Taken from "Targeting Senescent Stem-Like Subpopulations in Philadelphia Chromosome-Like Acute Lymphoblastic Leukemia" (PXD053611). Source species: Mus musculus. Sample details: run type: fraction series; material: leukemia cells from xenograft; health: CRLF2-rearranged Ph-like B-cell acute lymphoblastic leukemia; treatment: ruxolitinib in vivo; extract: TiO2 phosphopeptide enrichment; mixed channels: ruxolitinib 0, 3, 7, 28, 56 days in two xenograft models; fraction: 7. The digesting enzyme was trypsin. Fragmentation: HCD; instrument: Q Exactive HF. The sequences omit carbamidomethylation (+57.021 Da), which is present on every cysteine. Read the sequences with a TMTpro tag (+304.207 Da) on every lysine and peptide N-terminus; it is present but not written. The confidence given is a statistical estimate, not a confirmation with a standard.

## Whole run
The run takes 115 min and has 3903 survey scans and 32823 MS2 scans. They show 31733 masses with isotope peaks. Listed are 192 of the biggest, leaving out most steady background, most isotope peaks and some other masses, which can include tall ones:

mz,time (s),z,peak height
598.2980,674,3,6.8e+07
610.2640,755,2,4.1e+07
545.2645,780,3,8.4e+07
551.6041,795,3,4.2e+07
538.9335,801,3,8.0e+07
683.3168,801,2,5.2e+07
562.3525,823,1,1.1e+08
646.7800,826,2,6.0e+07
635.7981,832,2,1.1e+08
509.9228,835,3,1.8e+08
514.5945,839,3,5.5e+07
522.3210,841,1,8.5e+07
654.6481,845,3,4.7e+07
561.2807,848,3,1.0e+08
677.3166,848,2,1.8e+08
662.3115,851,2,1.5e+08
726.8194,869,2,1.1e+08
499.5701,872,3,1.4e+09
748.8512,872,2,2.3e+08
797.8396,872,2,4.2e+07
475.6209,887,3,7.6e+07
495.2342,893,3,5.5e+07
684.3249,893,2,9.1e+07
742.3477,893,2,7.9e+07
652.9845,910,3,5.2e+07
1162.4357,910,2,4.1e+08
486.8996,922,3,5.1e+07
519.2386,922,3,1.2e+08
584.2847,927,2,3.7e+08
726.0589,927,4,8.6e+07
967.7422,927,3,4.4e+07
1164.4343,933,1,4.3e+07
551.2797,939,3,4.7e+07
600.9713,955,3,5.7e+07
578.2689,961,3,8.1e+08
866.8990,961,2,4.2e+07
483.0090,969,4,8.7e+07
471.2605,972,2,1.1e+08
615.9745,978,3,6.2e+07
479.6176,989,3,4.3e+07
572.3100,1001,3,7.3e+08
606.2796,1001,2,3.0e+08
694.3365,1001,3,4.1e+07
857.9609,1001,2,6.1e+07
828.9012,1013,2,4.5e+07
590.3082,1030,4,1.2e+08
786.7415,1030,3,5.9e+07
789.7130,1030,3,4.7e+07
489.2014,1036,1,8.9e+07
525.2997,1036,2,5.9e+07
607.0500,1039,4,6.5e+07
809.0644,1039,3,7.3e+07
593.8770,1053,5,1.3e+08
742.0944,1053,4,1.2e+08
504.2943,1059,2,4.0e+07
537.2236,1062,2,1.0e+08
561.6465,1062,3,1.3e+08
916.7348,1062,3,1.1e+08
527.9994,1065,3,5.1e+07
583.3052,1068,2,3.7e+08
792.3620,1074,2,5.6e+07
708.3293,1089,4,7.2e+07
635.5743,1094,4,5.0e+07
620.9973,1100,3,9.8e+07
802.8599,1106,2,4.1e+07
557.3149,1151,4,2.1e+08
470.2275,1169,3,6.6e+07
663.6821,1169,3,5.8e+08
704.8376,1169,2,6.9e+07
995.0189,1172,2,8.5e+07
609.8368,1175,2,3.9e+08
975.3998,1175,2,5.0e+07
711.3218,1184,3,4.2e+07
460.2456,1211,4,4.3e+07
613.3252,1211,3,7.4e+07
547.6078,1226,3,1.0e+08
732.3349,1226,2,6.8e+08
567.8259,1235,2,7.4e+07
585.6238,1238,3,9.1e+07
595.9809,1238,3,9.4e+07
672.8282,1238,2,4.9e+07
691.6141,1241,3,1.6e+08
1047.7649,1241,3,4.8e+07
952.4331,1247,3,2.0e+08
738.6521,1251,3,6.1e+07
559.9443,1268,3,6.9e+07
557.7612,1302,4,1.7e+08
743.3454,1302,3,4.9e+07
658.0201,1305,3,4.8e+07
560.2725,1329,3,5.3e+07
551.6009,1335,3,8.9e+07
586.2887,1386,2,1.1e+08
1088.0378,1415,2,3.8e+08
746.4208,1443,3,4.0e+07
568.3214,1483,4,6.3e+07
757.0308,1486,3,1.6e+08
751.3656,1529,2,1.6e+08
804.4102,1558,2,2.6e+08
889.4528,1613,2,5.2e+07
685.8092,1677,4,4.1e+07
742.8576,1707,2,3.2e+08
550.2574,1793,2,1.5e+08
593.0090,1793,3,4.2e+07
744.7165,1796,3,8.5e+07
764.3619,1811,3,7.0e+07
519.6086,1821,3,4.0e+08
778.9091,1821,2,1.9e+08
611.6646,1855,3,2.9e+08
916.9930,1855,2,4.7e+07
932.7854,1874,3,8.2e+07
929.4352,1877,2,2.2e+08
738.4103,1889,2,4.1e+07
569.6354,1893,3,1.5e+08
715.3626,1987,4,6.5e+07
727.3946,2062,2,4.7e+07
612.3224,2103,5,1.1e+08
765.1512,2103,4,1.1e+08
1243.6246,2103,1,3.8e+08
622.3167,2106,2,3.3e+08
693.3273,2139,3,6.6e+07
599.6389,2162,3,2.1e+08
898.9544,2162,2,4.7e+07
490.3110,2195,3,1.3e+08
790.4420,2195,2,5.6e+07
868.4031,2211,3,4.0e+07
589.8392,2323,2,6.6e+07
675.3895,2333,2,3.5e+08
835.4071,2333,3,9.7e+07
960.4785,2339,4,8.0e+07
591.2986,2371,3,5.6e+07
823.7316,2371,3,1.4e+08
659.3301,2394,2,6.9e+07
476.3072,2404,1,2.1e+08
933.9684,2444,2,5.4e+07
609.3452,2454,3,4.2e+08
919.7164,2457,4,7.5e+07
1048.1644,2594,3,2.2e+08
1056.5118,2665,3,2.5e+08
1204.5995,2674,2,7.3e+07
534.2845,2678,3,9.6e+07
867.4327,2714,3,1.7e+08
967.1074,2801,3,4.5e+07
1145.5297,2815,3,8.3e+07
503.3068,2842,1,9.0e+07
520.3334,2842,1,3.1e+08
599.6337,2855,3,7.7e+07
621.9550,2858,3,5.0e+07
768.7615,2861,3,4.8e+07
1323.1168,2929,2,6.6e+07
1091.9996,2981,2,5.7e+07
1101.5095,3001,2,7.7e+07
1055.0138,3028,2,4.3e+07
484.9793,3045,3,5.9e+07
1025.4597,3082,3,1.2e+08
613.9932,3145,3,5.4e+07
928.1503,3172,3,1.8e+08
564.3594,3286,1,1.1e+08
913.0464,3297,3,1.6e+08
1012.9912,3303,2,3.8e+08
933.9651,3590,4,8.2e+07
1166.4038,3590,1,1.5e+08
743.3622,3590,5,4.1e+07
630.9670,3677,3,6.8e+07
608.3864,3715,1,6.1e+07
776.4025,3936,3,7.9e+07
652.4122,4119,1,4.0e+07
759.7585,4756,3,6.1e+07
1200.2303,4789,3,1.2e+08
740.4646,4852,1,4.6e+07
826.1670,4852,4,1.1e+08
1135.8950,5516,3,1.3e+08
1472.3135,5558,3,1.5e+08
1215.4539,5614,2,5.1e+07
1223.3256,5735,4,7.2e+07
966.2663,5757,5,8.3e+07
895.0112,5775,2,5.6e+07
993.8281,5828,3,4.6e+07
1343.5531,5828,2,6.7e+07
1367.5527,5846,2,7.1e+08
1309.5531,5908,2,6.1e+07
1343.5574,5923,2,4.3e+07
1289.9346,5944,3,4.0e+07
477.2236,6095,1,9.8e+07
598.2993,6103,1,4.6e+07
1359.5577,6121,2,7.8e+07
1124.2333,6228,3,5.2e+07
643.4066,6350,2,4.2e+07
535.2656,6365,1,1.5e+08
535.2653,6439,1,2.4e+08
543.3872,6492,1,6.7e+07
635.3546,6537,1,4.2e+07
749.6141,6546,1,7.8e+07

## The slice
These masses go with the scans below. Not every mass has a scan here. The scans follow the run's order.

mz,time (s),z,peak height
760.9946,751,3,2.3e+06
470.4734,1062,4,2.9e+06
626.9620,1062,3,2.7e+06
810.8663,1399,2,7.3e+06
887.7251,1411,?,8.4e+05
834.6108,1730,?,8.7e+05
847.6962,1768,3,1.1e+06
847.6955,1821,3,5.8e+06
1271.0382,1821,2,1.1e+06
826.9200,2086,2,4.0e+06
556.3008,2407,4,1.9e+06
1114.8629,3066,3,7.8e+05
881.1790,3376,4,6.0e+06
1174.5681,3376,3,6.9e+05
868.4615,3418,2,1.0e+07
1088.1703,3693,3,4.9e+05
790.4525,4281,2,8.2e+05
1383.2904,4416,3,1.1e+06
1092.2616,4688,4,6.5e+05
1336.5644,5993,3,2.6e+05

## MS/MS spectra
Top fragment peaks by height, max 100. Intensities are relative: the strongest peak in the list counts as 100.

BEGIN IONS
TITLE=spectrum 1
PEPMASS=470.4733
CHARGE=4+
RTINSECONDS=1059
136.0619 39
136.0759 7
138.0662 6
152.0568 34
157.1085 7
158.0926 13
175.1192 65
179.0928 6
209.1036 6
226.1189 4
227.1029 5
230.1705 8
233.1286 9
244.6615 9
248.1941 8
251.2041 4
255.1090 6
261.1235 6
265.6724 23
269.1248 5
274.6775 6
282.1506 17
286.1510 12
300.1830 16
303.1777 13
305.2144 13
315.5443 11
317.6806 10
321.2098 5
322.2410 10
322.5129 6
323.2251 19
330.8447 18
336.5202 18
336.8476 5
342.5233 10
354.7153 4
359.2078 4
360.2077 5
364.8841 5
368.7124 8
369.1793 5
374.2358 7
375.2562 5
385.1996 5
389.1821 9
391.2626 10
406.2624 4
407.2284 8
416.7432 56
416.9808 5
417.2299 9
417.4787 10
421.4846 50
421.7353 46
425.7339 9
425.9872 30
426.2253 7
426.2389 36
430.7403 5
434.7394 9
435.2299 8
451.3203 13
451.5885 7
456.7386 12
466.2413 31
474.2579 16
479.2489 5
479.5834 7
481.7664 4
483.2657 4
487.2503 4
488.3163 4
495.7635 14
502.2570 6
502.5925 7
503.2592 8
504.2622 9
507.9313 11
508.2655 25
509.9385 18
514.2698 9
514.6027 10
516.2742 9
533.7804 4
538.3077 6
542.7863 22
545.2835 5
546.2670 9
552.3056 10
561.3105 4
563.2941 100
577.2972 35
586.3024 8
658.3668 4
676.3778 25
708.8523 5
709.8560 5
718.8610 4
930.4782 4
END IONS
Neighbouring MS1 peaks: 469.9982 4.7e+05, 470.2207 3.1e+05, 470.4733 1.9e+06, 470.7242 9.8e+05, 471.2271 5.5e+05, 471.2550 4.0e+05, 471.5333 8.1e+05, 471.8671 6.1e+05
Fragment assignments:
  175.1192 y1
  303.1777 y2
  466.2413 y3
  563.2941 y4
  282.1506 y4^2
  676.3778 y5
  416.7432 y6^2
  474.2579 y7^2
  542.7863 y8^2
  157.1085 y1-H2O
  158.0926 y1-NH3
  286.1510 y2-NH3
  545.2835 y4-H2O
  546.2670 y4-NH3
  930.4782 y7-NH3
  533.7804 y8-H2O^2
  577.2972 y9-H3PO4^2
  265.6724 b2-H3PO4^2
  389.1821 internal PYQ
  136.0759 imm. Y
  305.2144 intact tag
Top candidate: S(ph)RS(ph)HDRIPYQR (99%)

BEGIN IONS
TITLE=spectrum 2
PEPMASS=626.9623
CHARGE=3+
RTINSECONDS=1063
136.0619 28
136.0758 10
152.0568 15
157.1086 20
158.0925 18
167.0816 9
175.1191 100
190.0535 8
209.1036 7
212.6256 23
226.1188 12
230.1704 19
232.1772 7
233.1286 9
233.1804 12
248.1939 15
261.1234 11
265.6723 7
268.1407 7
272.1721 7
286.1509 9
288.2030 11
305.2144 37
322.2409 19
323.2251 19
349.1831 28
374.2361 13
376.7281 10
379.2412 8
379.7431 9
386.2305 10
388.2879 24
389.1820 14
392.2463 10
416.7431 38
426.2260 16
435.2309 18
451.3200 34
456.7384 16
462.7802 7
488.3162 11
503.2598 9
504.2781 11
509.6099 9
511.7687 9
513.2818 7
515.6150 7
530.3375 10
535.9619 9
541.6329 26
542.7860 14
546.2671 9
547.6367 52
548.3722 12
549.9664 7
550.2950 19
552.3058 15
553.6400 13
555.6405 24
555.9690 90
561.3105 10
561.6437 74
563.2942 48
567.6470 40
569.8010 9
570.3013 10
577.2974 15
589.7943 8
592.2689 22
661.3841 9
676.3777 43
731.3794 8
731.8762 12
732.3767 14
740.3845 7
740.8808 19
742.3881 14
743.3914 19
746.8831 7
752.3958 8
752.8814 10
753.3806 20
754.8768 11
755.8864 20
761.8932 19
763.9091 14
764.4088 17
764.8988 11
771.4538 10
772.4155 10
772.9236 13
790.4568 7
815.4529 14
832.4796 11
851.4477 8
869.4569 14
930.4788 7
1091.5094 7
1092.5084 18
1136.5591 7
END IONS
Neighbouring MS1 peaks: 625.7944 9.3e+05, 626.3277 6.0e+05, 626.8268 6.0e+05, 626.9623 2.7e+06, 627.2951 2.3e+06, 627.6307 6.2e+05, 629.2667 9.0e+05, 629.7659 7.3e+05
The same neutral mass as scan 1, at another charge and at about the same time. The peaks in common include that scan's y1, y4, y5, y6^2 and y8^2.
Fragment assignments:
  175.1191 y1
  563.2942 y4
  676.3777 y5
  832.4796 y6
  416.7431 y6^2
  542.7860 y8^2
  157.1086 y1-H2O
  158.0925 y1-NH3
  286.1509 y2-NH3
  546.2671 y4-NH3
  815.4529 y6-NH3
  930.4788 y7-NH3
  577.2974 y9-H3PO4^2
  530.3375 b2-H3PO4
  265.6723 b2-H3PO4^2
  389.1820 internal PYQ
  136.0758 imm. Y
  305.2144 intact tag
Top candidate: S(ph)RS(ph)HDRIPYQR (99%)

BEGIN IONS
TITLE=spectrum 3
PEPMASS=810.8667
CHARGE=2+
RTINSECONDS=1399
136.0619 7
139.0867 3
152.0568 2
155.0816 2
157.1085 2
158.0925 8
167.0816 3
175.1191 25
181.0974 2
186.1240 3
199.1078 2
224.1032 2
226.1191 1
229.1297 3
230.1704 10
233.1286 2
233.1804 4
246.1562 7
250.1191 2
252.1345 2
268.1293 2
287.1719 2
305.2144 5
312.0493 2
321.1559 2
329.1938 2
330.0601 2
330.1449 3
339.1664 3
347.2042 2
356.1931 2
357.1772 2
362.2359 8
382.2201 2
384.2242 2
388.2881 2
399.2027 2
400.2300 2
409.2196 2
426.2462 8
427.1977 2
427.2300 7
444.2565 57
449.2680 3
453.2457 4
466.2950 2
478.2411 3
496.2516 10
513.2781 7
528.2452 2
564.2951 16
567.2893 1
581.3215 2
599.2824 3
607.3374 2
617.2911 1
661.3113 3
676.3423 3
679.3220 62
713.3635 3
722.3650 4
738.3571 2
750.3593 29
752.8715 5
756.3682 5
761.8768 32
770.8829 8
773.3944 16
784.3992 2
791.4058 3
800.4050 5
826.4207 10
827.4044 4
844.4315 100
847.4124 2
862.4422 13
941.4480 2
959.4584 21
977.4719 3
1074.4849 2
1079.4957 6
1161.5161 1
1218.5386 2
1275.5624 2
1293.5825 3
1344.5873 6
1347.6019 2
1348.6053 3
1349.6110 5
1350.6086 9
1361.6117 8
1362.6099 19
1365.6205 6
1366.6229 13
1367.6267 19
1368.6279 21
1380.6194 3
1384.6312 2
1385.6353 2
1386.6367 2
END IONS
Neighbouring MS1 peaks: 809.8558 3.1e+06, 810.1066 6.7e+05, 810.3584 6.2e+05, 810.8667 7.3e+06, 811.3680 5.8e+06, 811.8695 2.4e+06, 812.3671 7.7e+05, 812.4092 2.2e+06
Fragment assignments:
  175.1191 y1
  246.1562 y2
  347.2042 y3
  444.2565 y4
  362.2359 b1
  449.2680 b2
  564.2951 b3
  679.3220 b4
  750.3593 b5
  847.4124 b6
  157.1085 y1-H2O
  158.0925 y1-NH3
  229.1297 y2-NH3
  329.1938 y3-H2O
  426.2462 y4-H2O
  427.2300 y4-NH3
  513.2781 y5-H3PO4
  676.3423 y6-H3PO4
  773.3944 y7-H3PO4
  844.4315 y8-H3PO4
  959.4584 y9-H3PO4
  1074.4849 y10-H3PO4
  1161.5161 y11-H3PO4
  661.3113 b4-H2O
  1079.4957 b8-H3PO4
  722.3650 a5
  761.8768 precursor-H3PO4^2
  181.0974 internal PT-H2O
  199.1078 internal PT
  305.2144 intact tag
Top candidate: GSDDAPYS(ph)PTAR (99%)

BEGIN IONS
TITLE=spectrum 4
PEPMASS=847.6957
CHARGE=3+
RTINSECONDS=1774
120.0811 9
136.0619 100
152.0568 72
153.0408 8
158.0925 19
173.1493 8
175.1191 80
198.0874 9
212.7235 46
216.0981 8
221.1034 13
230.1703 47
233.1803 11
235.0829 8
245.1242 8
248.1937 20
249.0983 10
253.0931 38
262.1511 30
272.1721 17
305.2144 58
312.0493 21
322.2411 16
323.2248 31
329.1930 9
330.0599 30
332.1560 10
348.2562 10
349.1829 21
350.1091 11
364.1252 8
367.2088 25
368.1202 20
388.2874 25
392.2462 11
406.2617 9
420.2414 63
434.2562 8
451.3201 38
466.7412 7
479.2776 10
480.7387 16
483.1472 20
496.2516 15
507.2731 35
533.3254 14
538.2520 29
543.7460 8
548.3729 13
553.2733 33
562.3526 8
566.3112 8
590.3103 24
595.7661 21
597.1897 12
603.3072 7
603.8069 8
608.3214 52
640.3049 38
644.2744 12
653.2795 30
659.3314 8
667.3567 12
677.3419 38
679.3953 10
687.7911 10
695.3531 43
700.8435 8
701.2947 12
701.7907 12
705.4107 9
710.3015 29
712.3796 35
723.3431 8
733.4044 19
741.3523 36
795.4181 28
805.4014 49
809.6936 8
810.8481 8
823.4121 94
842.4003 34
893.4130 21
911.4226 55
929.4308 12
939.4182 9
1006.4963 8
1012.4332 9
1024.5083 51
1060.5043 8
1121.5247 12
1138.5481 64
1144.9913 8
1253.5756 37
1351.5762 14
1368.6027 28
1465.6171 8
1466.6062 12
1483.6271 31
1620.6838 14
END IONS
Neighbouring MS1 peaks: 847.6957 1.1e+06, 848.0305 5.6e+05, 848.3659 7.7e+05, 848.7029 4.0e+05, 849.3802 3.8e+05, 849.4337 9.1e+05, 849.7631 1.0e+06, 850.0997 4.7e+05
Fragment assignments:
  175.1191 y1
  262.1511 y2
  349.1829 y3
  496.2516 y4
  553.2733 y5
  640.3049 y6
  741.3523 y7
  842.4003 y8
  420.2414 b1
  507.2731 b2
  608.3214 b3
  695.3531 b4
  823.4121 b5
  480.7387 b6^2
  538.2520 b7^2
  595.7661 b8^2
  653.2795 b9^2
  710.3015 b10^2
  158.0925 y1-NH3
  245.1242 y2-NH3
  332.1560 y3-NH3
  723.3431 y7-H2O
  911.4226 y9-H3PO4
  1024.5083 y10-H3PO4
  1138.5481 y11-H3PO4
  1253.5756 y12-H3PO4
  1368.6027 y13-H3PO4
  1483.6271 y14-H3PO4
  1620.6838 y15-H3PO4
  810.8481 y15-H3PO4^2
  1012.4332 y19-H3PO4^2
  590.3103 b3-H2O
  677.3419 b4-H2O
  805.4014 b5-H2O
  644.2744 b9-H2O^2
  701.2947 b10-H2O^2
  701.7907 b10-NH3^2
  392.2462 a1
  479.2776 a2
  667.3567 a4
  795.4181 a5
  198.0874 internal SQ-H2O
  216.0981 internal SQ
  253.0931 internal HD
  368.1202 internal HDD
  483.1472 internal HDDD
  120.0811 imm. F
  305.2144 intact tag
Top candidate: DSTSQHDDDNIS(ph)TTSGFSSR (95%)

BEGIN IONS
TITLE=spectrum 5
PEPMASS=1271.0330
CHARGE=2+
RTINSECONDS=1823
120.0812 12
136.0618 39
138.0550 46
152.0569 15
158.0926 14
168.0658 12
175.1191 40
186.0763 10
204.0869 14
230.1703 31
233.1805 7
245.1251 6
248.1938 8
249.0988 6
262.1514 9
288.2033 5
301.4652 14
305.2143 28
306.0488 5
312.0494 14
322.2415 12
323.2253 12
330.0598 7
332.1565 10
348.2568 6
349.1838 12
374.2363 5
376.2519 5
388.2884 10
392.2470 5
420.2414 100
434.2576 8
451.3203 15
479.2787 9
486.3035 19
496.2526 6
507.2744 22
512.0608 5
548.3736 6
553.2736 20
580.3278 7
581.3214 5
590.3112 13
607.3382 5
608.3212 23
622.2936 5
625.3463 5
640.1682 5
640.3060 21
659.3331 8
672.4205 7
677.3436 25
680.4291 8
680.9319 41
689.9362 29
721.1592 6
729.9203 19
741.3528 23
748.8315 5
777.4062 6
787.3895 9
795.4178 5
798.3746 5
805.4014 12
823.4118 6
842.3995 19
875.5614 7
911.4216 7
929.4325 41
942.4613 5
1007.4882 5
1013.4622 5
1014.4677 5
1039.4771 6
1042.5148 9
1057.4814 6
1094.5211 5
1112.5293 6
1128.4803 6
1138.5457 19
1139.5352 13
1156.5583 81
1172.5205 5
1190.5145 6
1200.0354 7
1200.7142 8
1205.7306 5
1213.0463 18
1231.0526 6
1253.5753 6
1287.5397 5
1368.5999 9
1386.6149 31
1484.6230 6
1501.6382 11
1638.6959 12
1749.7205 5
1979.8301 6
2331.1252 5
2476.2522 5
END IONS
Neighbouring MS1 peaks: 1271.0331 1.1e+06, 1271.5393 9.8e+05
The same neutral mass as scan 4, at another charge. A modification may sit on another residue here, which would move the fragments between the two sites. Recurring here: that scan's y1, y2, y3, y4, y5, y6, y7 and y8.
Fragment assignments:
  175.1191 y1
  262.1514 y2
  349.1838 y3
  496.2526 y4
  553.2736 y5
  640.3060 y6
  741.3528 y7
  842.3995 y8
  929.4325 y9
  1042.5148 y10
  1156.5583 y11
  1386.6149 y13
  1501.6382 y14
  1638.6959 y15
  420.2414 b1
  507.2744 b2
  608.3212 b3
  158.0926 y1-NH3
  245.1251 y2-NH3
  332.1565 y3-NH3
  622.2936 y6-H2O
  911.4216 y9-H2O
  1138.5457 y11-H2O
  1139.5352 y11-NH3
  1253.5753 y12-H2O
  1368.5999 y13-H2O
  1484.6230 y14-NH3
  1749.7205 y16-NH3
  590.3112 b3-H2O
  677.3436 b4-H3PO4
  805.4014 b5-H3PO4
  942.4613 b6-H3PO4
  1057.4814 b7-H3PO4
  1172.5205 b8-H3PO4
  1287.5397 b9-H3PO4
  392.2470 a1
  479.2787 a2
  580.3278 a3
  120.0812 imm. F
  305.2143 intact tag
Top candidate: DSTS(ph)QHDDDNISTTSGFSSR (90%)

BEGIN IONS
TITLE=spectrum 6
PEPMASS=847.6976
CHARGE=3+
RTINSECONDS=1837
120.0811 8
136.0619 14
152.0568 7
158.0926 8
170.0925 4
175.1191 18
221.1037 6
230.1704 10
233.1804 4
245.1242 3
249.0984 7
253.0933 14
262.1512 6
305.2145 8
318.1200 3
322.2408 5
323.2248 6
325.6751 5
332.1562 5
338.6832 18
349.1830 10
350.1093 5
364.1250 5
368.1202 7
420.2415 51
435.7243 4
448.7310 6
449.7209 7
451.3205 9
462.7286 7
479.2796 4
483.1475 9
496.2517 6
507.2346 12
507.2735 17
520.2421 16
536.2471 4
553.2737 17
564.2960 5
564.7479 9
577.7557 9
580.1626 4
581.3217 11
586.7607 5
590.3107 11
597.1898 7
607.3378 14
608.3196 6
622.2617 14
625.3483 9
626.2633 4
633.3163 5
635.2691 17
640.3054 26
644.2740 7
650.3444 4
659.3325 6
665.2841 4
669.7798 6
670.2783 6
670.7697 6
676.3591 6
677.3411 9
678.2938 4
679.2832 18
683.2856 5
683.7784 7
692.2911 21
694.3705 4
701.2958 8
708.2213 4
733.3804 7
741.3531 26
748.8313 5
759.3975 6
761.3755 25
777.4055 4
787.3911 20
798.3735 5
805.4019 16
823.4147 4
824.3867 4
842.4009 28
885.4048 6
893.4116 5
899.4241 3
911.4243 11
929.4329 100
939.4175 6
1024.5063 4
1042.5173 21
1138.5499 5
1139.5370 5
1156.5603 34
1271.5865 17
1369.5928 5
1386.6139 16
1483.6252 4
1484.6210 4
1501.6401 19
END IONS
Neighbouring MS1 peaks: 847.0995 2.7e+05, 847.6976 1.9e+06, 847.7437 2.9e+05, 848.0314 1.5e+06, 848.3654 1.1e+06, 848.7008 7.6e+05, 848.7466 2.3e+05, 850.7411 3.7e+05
The same precursor as scan 4. A modification may sit on another residue here, which would move the fragments between the two sites. Recurring here: that scan's y1, y2, y3, y4, y5, y6, y7 and y8.
Fragment assignments:
  175.1191 y1
  262.1512 y2
  349.1830 y3
  496.2517 y4
  553.2737 y5
  640.3054 y6
  741.3531 y7
  842.4009 y8
  929.4329 y9
  1042.5173 y10
  1156.5603 y11
  1271.5865 y12
  1386.6139 y13
  1501.6401 y14
  420.2415 b1
  507.2735 b2
  608.3196 b3
  158.0926 y1-NH3
  245.1242 y2-NH3
  332.1562 y3-NH3
  536.2471 y5-NH3
  824.3867 y8-H2O
  911.4243 y9-H2O
  1024.5063 y10-H2O
  1138.5499 y11-H2O
  1139.5370 y11-NH3
  1369.5928 y13-NH3
  1483.6252 y14-H2O
  1484.6210 y14-NH3
  590.3107 b3-H2O
  677.3411 b4-H3PO4
  805.4019 b5-H3PO4
  586.7607 b8-H3PO4^2
  644.2740 b9-H3PO4^2
  701.2958 b10-H3PO4^2
  479.2796 a2
  253.0933 internal HD
  368.1202 internal HDD
  483.1475 internal HDDD
  120.0811 imm. F
  305.2145 intact tag
Top candidate: DSTS(ph)QHDDDNISTTSGFSSR (90%); or DST(ph)SQHDDDNISTTSGFSSR (5%)

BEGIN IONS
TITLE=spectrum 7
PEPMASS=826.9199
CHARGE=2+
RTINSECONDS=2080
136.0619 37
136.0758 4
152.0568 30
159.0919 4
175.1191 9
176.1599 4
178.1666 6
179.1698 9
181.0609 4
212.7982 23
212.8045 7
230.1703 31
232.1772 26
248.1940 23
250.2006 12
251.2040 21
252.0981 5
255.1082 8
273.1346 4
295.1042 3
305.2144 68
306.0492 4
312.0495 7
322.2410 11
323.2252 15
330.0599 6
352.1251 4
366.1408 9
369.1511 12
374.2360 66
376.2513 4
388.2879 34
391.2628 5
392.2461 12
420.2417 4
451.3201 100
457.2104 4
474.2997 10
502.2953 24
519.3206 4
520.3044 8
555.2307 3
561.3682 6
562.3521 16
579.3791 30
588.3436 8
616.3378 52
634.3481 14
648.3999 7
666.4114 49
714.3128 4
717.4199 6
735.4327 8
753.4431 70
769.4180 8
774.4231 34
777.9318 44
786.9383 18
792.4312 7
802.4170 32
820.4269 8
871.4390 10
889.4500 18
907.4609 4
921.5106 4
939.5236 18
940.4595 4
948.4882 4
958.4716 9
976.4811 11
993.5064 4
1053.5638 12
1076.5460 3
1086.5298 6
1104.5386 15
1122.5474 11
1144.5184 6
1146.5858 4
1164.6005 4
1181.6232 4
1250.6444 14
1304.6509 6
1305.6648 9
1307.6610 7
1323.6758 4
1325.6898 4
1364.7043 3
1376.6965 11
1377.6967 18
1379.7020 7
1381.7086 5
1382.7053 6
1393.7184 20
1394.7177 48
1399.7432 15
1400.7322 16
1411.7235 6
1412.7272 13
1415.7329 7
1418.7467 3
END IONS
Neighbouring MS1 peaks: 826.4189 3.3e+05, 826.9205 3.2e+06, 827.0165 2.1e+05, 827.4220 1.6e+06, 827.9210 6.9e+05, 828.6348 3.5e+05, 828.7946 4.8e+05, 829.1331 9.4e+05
Fragment assignments:
  451.3201 y1
  579.3791 y2
  666.4114 y3
  753.4431 y4
  939.5236 y5
  1053.5638 y6
  1181.6232 y7
  714.3128 b3
  561.3682 y2-H2O
  562.3521 y2-NH3
  648.3999 y3-H2O
  735.4327 y4-H2O
  921.5106 y5-H2O
  1164.6005 y7-NH3
  502.2953 b2-H3PO4
  616.3378 b3-H3PO4
  802.4170 b4-H3PO4
  889.4500 b5-H3PO4
  976.4811 b6-H3PO4
  1104.5386 b7-H3PO4
  777.9318 precursor-H3PO4^2
  159.0919 imm. W
  305.2144 intact tag
Top candidate: S(ph)QNWSSQK (99%)

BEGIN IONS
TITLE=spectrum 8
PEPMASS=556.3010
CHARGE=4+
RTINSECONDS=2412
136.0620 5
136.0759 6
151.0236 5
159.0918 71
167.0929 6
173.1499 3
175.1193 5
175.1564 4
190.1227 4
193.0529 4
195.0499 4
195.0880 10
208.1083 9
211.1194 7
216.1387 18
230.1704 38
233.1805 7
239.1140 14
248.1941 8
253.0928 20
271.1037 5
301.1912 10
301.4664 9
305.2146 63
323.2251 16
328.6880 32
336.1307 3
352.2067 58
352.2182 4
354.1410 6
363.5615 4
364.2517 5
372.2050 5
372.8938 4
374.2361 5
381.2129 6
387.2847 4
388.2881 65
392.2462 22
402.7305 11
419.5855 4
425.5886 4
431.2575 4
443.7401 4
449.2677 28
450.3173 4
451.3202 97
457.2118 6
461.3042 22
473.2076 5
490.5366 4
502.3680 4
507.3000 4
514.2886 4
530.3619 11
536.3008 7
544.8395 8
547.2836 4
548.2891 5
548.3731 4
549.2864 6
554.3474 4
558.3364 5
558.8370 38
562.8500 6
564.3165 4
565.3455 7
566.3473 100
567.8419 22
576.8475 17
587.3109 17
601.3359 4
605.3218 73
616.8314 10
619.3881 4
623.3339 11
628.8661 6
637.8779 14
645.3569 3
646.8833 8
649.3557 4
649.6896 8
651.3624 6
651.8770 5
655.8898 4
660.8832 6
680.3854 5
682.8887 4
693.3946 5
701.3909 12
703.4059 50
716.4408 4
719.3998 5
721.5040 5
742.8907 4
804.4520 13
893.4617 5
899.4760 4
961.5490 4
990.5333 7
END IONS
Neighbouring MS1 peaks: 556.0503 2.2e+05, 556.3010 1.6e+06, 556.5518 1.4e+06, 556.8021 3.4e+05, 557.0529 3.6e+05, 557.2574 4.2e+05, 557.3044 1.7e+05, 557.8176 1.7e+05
Fragment assignments:
  451.3202 y1
  566.3473 y2
  703.4059 y3
  352.2067 y3^2
  804.4520 y4
  402.7305 y4^2
  990.5333 y5
  507.3000 y7^3
  392.2462 b1
  449.2677 b2
  536.3008 b3
  616.8314 b6^2
  431.2575 b2-H2O
  605.3218 b4-H3PO4
  567.8419 b6-H3PO4^2
  660.8832 b7-H3PO4^2
  364.2517 a1
  211.1194 internal TH-CO
  239.1140 internal TH
  253.0928 internal HD
  336.1307 internal THD-H2O
  354.1410 internal THD
  502.3680 internal PK-CO
  530.3619 internal PK
  619.3881 internal KW
  716.4408 internal PKW
  159.0918 imm. W
  305.2146 intact tag
Top candidate: SGSS(ph)PKWTHDK (98%)

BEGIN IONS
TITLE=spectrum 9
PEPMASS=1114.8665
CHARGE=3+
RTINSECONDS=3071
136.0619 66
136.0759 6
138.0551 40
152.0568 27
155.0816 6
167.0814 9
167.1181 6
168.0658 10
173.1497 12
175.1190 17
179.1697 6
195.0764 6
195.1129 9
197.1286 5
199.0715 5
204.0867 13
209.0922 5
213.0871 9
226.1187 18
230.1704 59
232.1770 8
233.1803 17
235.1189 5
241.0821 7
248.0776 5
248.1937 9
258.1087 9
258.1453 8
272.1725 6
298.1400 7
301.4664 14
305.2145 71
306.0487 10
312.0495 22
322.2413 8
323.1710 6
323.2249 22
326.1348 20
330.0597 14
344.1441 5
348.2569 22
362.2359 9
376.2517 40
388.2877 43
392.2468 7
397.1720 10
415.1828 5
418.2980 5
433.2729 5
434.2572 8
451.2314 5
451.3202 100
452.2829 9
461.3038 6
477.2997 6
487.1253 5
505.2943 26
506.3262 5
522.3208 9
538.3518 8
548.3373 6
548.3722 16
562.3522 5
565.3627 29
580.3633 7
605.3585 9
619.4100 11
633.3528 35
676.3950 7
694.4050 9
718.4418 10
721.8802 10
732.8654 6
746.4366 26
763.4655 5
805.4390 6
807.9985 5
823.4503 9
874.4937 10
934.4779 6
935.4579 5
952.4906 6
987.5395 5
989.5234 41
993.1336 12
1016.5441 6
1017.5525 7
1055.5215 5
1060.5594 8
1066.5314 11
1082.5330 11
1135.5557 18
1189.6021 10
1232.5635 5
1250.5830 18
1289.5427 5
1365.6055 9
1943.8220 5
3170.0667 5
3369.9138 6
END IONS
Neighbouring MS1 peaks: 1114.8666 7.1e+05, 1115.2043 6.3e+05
Fragment assignments:
  451.3202 y1
  565.3627 y2
  694.4050 y3
  823.4503 y4
  952.4906 y5
  1066.5314 y6
  376.2517 b1
  505.2943 b2
  633.3528 b3
  746.4366 b4
  874.4937 b5
  989.5234 b6
  1060.5594 b7
  1189.6021 b8
  1055.5215 b13^2
  548.3373 y2-NH3
  676.3950 y3-H2O
  805.4390 y4-H2O
  934.4779 y5-H2O
  935.4579 y5-NH3
  1135.5557 y7-H3PO4
  1250.5830 y8-H3PO4
  1365.6055 y9-H3PO4
  348.2569 a1
  477.2997 a2
  605.3585 a3
  718.4418 a4
  305.2145 intact tag
Top candidate: AEQLQDAEEEKDDS(ph)NEEENK (99%)

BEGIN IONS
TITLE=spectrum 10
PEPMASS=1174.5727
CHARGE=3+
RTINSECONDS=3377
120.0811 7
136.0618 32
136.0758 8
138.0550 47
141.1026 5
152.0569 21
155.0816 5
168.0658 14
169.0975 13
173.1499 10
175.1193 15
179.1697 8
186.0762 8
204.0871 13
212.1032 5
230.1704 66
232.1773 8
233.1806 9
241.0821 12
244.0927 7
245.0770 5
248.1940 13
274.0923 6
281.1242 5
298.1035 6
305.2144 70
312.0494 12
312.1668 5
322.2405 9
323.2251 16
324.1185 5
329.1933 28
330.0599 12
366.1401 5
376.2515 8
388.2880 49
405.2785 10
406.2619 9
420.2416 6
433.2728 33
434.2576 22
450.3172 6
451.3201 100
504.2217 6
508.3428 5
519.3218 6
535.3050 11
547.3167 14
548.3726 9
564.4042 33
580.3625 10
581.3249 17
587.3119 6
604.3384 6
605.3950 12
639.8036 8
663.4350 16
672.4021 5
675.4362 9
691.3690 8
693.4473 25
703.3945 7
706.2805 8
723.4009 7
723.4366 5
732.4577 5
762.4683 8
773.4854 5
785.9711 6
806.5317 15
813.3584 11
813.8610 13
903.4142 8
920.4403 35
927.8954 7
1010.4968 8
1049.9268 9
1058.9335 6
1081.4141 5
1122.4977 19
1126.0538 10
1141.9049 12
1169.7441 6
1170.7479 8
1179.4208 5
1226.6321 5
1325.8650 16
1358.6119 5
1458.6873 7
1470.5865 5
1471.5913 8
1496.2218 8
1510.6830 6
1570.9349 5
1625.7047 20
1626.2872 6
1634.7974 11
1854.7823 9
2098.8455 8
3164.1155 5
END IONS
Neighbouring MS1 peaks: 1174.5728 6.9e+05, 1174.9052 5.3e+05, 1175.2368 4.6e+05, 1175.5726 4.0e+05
Fragment assignments:
  451.3201 y1
  564.4042 y2
  693.4473 y3
  806.5317 y4
  1325.8650 y6
  663.4350 y6^2
  433.2728 b1
  547.3167 b2
  604.3384 b3
  691.3690 b4
  920.4403 b6
  1122.4977 b8
  639.8036 b9^2
  675.4362 y3-H2O
  1496.2218 y21-H3PO4^2
  587.3119 b3-NH3
  903.4142 b6-NH3
  1510.6830 b11-H3PO4
  1625.7047 b12-H3PO4
  813.3584 b12-H3PO4^2
  1854.7823 b14-H3PO4
  927.8954 b14-H3PO4^2
  2098.8455 b16-H3PO4
  1049.9268 b16-H3PO4^2
  405.2785 a1
  519.3218 a2
  1141.9049 precursor-H3PO4^3
  762.4683 internal SKIE
  136.0758 imm. Y
  305.2144 intact tag
  813.8610 b12-H3PO4^2 13C
Top candidate: QNGSNDSDRYS(ph)DNDEDSKIELK (98%)

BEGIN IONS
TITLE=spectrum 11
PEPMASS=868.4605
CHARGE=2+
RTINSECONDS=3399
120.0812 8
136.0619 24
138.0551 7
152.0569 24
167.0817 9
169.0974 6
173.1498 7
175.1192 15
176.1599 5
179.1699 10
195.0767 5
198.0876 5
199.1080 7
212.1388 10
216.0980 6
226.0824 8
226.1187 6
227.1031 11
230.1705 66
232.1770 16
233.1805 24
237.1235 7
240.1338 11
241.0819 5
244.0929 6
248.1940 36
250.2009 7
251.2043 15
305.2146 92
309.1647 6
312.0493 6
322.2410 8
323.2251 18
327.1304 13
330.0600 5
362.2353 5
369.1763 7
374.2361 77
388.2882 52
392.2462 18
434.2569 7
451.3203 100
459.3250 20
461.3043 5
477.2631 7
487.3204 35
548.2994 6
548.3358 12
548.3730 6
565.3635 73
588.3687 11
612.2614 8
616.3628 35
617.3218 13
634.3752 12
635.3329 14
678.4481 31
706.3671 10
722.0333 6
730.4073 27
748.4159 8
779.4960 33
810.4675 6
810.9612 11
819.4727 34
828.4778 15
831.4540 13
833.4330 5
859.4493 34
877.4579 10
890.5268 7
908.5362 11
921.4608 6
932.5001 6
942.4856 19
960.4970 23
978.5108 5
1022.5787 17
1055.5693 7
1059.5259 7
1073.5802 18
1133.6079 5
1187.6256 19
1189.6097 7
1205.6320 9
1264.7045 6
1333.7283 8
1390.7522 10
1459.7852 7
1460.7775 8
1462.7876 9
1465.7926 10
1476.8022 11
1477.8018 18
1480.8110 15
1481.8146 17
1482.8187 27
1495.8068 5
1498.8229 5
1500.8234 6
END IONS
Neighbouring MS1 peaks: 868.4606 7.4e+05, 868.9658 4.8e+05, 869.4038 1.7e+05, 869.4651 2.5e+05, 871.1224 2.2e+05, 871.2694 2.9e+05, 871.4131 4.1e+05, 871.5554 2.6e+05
Fragment assignments:
  451.3203 y1
  565.3635 y2
  678.4481 y3
  779.4960 y4
  908.5362 y5
  1022.5787 y6
  1264.7045 y8
  548.3358 y2-NH3
  890.5268 y5-H2O
  1133.6079 y7-H2O
  487.3204 b2-H3PO4
  616.3628 b3-H3PO4
  730.4073 b4-H3PO4
  960.4970 b6-H3PO4
  1073.5802 b7-H3PO4
  1187.6256 b8-H3PO4
  819.4727 precursor-H3PO4^2
  859.4493 precursor-H2O^2
  305.2146 intact tag
Top candidate: S(ph)LENETLNK (99%)

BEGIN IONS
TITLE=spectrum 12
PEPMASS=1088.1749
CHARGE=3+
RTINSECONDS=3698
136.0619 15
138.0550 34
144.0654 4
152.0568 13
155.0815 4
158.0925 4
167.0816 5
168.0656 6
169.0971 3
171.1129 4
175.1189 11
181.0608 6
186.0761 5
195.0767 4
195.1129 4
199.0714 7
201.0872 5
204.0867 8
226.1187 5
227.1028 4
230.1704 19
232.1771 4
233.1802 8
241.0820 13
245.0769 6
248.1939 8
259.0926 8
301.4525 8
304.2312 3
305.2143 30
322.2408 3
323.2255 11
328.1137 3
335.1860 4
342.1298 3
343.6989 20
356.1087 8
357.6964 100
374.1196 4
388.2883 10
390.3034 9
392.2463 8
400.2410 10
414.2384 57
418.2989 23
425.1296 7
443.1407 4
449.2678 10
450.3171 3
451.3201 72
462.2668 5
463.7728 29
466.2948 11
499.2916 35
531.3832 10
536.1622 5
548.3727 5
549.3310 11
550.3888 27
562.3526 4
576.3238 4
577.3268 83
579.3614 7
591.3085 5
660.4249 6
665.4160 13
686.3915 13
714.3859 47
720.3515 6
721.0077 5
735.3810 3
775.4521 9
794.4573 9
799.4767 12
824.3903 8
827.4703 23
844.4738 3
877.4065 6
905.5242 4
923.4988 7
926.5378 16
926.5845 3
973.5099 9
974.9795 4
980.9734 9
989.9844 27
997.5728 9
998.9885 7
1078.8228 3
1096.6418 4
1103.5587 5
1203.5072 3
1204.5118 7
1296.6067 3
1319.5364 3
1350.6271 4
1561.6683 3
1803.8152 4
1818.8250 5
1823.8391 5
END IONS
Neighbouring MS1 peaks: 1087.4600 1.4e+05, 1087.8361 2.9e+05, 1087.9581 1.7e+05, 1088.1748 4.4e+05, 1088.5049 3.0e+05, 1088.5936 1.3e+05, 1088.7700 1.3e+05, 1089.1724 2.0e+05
Fragment assignments: none
Top candidate: unidentified

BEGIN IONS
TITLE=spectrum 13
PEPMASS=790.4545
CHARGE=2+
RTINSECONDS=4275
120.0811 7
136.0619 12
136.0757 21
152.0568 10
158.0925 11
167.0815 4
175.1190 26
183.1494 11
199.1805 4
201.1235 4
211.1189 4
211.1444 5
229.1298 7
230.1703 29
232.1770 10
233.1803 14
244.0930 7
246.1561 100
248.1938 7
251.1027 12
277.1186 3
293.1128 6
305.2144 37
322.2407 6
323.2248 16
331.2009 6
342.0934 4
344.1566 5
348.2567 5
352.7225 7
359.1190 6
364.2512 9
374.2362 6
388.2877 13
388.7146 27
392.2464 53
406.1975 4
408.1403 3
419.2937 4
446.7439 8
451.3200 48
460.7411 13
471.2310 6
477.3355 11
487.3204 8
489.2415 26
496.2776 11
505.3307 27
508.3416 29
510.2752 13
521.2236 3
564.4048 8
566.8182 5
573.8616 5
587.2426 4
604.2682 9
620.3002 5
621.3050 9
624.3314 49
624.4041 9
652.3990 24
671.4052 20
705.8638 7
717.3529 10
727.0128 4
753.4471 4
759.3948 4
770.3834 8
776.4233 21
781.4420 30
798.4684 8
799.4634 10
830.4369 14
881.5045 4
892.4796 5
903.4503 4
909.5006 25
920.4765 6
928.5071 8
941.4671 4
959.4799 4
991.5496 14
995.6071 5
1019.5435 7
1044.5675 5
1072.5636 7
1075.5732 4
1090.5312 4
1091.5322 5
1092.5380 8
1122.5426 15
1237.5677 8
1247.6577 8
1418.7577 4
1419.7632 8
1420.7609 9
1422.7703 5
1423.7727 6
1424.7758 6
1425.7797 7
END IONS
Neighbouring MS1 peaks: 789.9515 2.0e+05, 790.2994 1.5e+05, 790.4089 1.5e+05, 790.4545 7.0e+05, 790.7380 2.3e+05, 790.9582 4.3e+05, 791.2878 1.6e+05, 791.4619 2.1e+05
Fragment assignments:
  451.3200 y1
  508.3416 y2
  671.4052 y3
  799.4634 y4
  928.5071 y5
  1075.5732 y6
  392.2464 b1
  505.3307 b2
  652.3990 b3
  781.4420 b4
  909.5006 b5
  1072.5636 b6
  487.3204 b2-H2O
  892.4796 b5-NH3
  364.2512 a1
  477.3355 a2
  624.4041 a3
  753.4471 a4
  881.5045 a5
  1044.5675 a6
  120.0811 imm. F
  136.0757 imm. Y
  305.2144 intact tag
Top candidate: SLFEQYGK (99%)
Probably co-isolated: RAEDGSVIDYELIDQDAR, charge 3, m/z 790.41; its peaks: y1 175.1190, y2 246.1561, y4 489.2415, y5 604.2682, y6 717.3529, b4 776.4233, y7 830.4369, b6 920.4765, y8 959.4799, b7 1019.5435, y9 1122.5426, y10 1237.5677, b9 1247.6577

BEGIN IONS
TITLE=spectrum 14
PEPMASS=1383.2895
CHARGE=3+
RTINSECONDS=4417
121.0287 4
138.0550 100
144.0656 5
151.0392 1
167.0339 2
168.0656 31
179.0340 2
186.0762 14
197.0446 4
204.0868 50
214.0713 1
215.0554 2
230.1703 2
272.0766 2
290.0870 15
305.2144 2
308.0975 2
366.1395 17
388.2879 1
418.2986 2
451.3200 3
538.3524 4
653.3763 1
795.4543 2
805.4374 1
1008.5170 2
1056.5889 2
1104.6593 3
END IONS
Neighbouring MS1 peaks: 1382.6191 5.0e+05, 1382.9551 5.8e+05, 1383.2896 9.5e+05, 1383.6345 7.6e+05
Fragment assignments: none
Top candidate: no peptide assigned

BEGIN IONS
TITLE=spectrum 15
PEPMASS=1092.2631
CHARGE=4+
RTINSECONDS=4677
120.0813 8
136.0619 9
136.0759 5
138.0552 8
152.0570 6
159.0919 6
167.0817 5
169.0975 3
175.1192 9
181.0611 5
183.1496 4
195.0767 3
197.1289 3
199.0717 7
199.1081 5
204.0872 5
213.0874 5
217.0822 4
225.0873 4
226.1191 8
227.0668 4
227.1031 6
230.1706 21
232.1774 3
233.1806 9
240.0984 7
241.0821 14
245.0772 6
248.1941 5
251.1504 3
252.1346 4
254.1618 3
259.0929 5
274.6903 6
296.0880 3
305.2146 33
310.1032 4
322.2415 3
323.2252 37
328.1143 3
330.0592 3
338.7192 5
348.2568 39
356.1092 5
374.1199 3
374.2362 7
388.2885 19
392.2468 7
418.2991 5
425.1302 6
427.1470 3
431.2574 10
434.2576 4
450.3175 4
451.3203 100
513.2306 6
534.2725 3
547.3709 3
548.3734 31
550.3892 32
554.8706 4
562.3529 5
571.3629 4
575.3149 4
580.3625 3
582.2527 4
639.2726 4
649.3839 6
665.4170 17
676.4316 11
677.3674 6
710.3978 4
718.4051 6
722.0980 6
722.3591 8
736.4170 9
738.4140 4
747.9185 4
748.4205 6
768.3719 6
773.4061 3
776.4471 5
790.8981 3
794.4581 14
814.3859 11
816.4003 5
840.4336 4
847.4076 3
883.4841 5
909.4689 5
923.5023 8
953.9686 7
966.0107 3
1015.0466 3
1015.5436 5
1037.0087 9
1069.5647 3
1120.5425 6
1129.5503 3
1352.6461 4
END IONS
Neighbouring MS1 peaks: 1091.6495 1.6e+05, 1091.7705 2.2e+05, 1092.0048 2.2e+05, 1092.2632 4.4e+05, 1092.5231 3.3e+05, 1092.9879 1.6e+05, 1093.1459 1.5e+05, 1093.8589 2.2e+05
Fragment assignments: none
Top candidate: unidentified

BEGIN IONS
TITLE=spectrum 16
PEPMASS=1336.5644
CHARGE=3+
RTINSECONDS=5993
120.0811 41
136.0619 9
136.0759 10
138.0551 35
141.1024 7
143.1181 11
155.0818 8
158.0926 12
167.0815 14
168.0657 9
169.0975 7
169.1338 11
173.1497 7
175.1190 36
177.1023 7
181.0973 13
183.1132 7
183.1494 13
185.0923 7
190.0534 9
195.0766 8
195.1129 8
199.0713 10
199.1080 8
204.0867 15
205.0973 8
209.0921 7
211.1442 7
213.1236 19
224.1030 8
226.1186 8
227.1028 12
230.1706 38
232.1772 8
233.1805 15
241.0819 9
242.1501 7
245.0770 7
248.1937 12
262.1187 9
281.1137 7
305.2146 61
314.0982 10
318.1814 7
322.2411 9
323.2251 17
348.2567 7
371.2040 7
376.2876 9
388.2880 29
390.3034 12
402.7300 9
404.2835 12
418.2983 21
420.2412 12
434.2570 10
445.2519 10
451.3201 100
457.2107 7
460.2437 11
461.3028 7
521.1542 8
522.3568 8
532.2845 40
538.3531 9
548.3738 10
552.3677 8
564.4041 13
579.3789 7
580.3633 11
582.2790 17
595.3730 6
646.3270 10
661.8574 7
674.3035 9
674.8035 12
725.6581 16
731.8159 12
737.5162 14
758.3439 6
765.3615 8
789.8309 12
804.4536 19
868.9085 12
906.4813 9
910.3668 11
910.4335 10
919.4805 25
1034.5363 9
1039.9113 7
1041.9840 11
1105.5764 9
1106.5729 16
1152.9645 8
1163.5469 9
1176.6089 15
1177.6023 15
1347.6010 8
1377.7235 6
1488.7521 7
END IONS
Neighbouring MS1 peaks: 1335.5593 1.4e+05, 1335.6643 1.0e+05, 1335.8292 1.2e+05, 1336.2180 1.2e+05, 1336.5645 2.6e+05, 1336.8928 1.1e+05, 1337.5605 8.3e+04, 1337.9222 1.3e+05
Fragment assignments:
  175.1190 y1
  445.2519 y4
  532.2845 y5
  646.3270 y6
  906.4813 y8
  1034.5363 y9
  1105.5764 y10
  1176.6089 y11
  404.2835 b1
  804.4536 b4
  402.7300 b4^2
  919.4805 b5
  460.2437 b5^2
  1163.5469 b7
  582.2790 b7^2
  158.0926 y1-NH3
  371.2040 y3-NH3
  1488.7521 y14-NH3
  1347.6010 b9-H3PO4
  674.3035 b9-H3PO4^2
  731.8159 b10-H3PO4^2
  376.2876 a1
  120.0811 imm. F
  305.2146 intact tag
  674.8035 b9-H3PO4^2 13C
  1106.5729 y10 13C
  1177.6023 y11 13C
Top candidate: VREDDEDS(ph)DDDGS(ph)DEEIDESLAAQFLNSGNVR picked at isotope +2 (60%); or VREDDEDS(ph)DDDGSDEEIDES(ph)LAAQFLNSGNVR picked at isotope +2 (30%)

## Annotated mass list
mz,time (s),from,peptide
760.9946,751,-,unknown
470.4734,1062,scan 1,S(ph)RS(ph)HDRIPYQR
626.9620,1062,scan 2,S(ph)RS(ph)HDRIPYQR
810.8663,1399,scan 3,GSDDAPYS(ph)PTAR
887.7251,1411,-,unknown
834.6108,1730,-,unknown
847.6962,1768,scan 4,DSTSQHDDDNIS(ph)TTSGFSSR
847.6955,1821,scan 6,DSTS(ph)QHDDDNISTTSGFSSR (site uncertain)
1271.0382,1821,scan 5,DSTS(ph)QHDDDNISTTSGFSSR
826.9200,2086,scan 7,S(ph)QNWSSQK
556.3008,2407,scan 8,SGSS(ph)PKWTHDK
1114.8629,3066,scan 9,AEQLQDAEEEKDDS(ph)NEEENK
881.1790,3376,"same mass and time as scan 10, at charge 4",QNGSNDSDRYS(ph)DNDEDSKIELK
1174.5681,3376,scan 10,QNGSNDSDRYS(ph)DNDEDSKIELK
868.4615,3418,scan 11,S(ph)LENETLNK
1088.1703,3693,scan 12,unknown
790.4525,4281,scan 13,SLFEQYGK
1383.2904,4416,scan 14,unknown
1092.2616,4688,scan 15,unknown
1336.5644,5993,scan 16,VREDDEDS(ph)DDDGS(ph)DEEIDESLAAQFLNSGNVR picked at isotope +2 (site uncertain)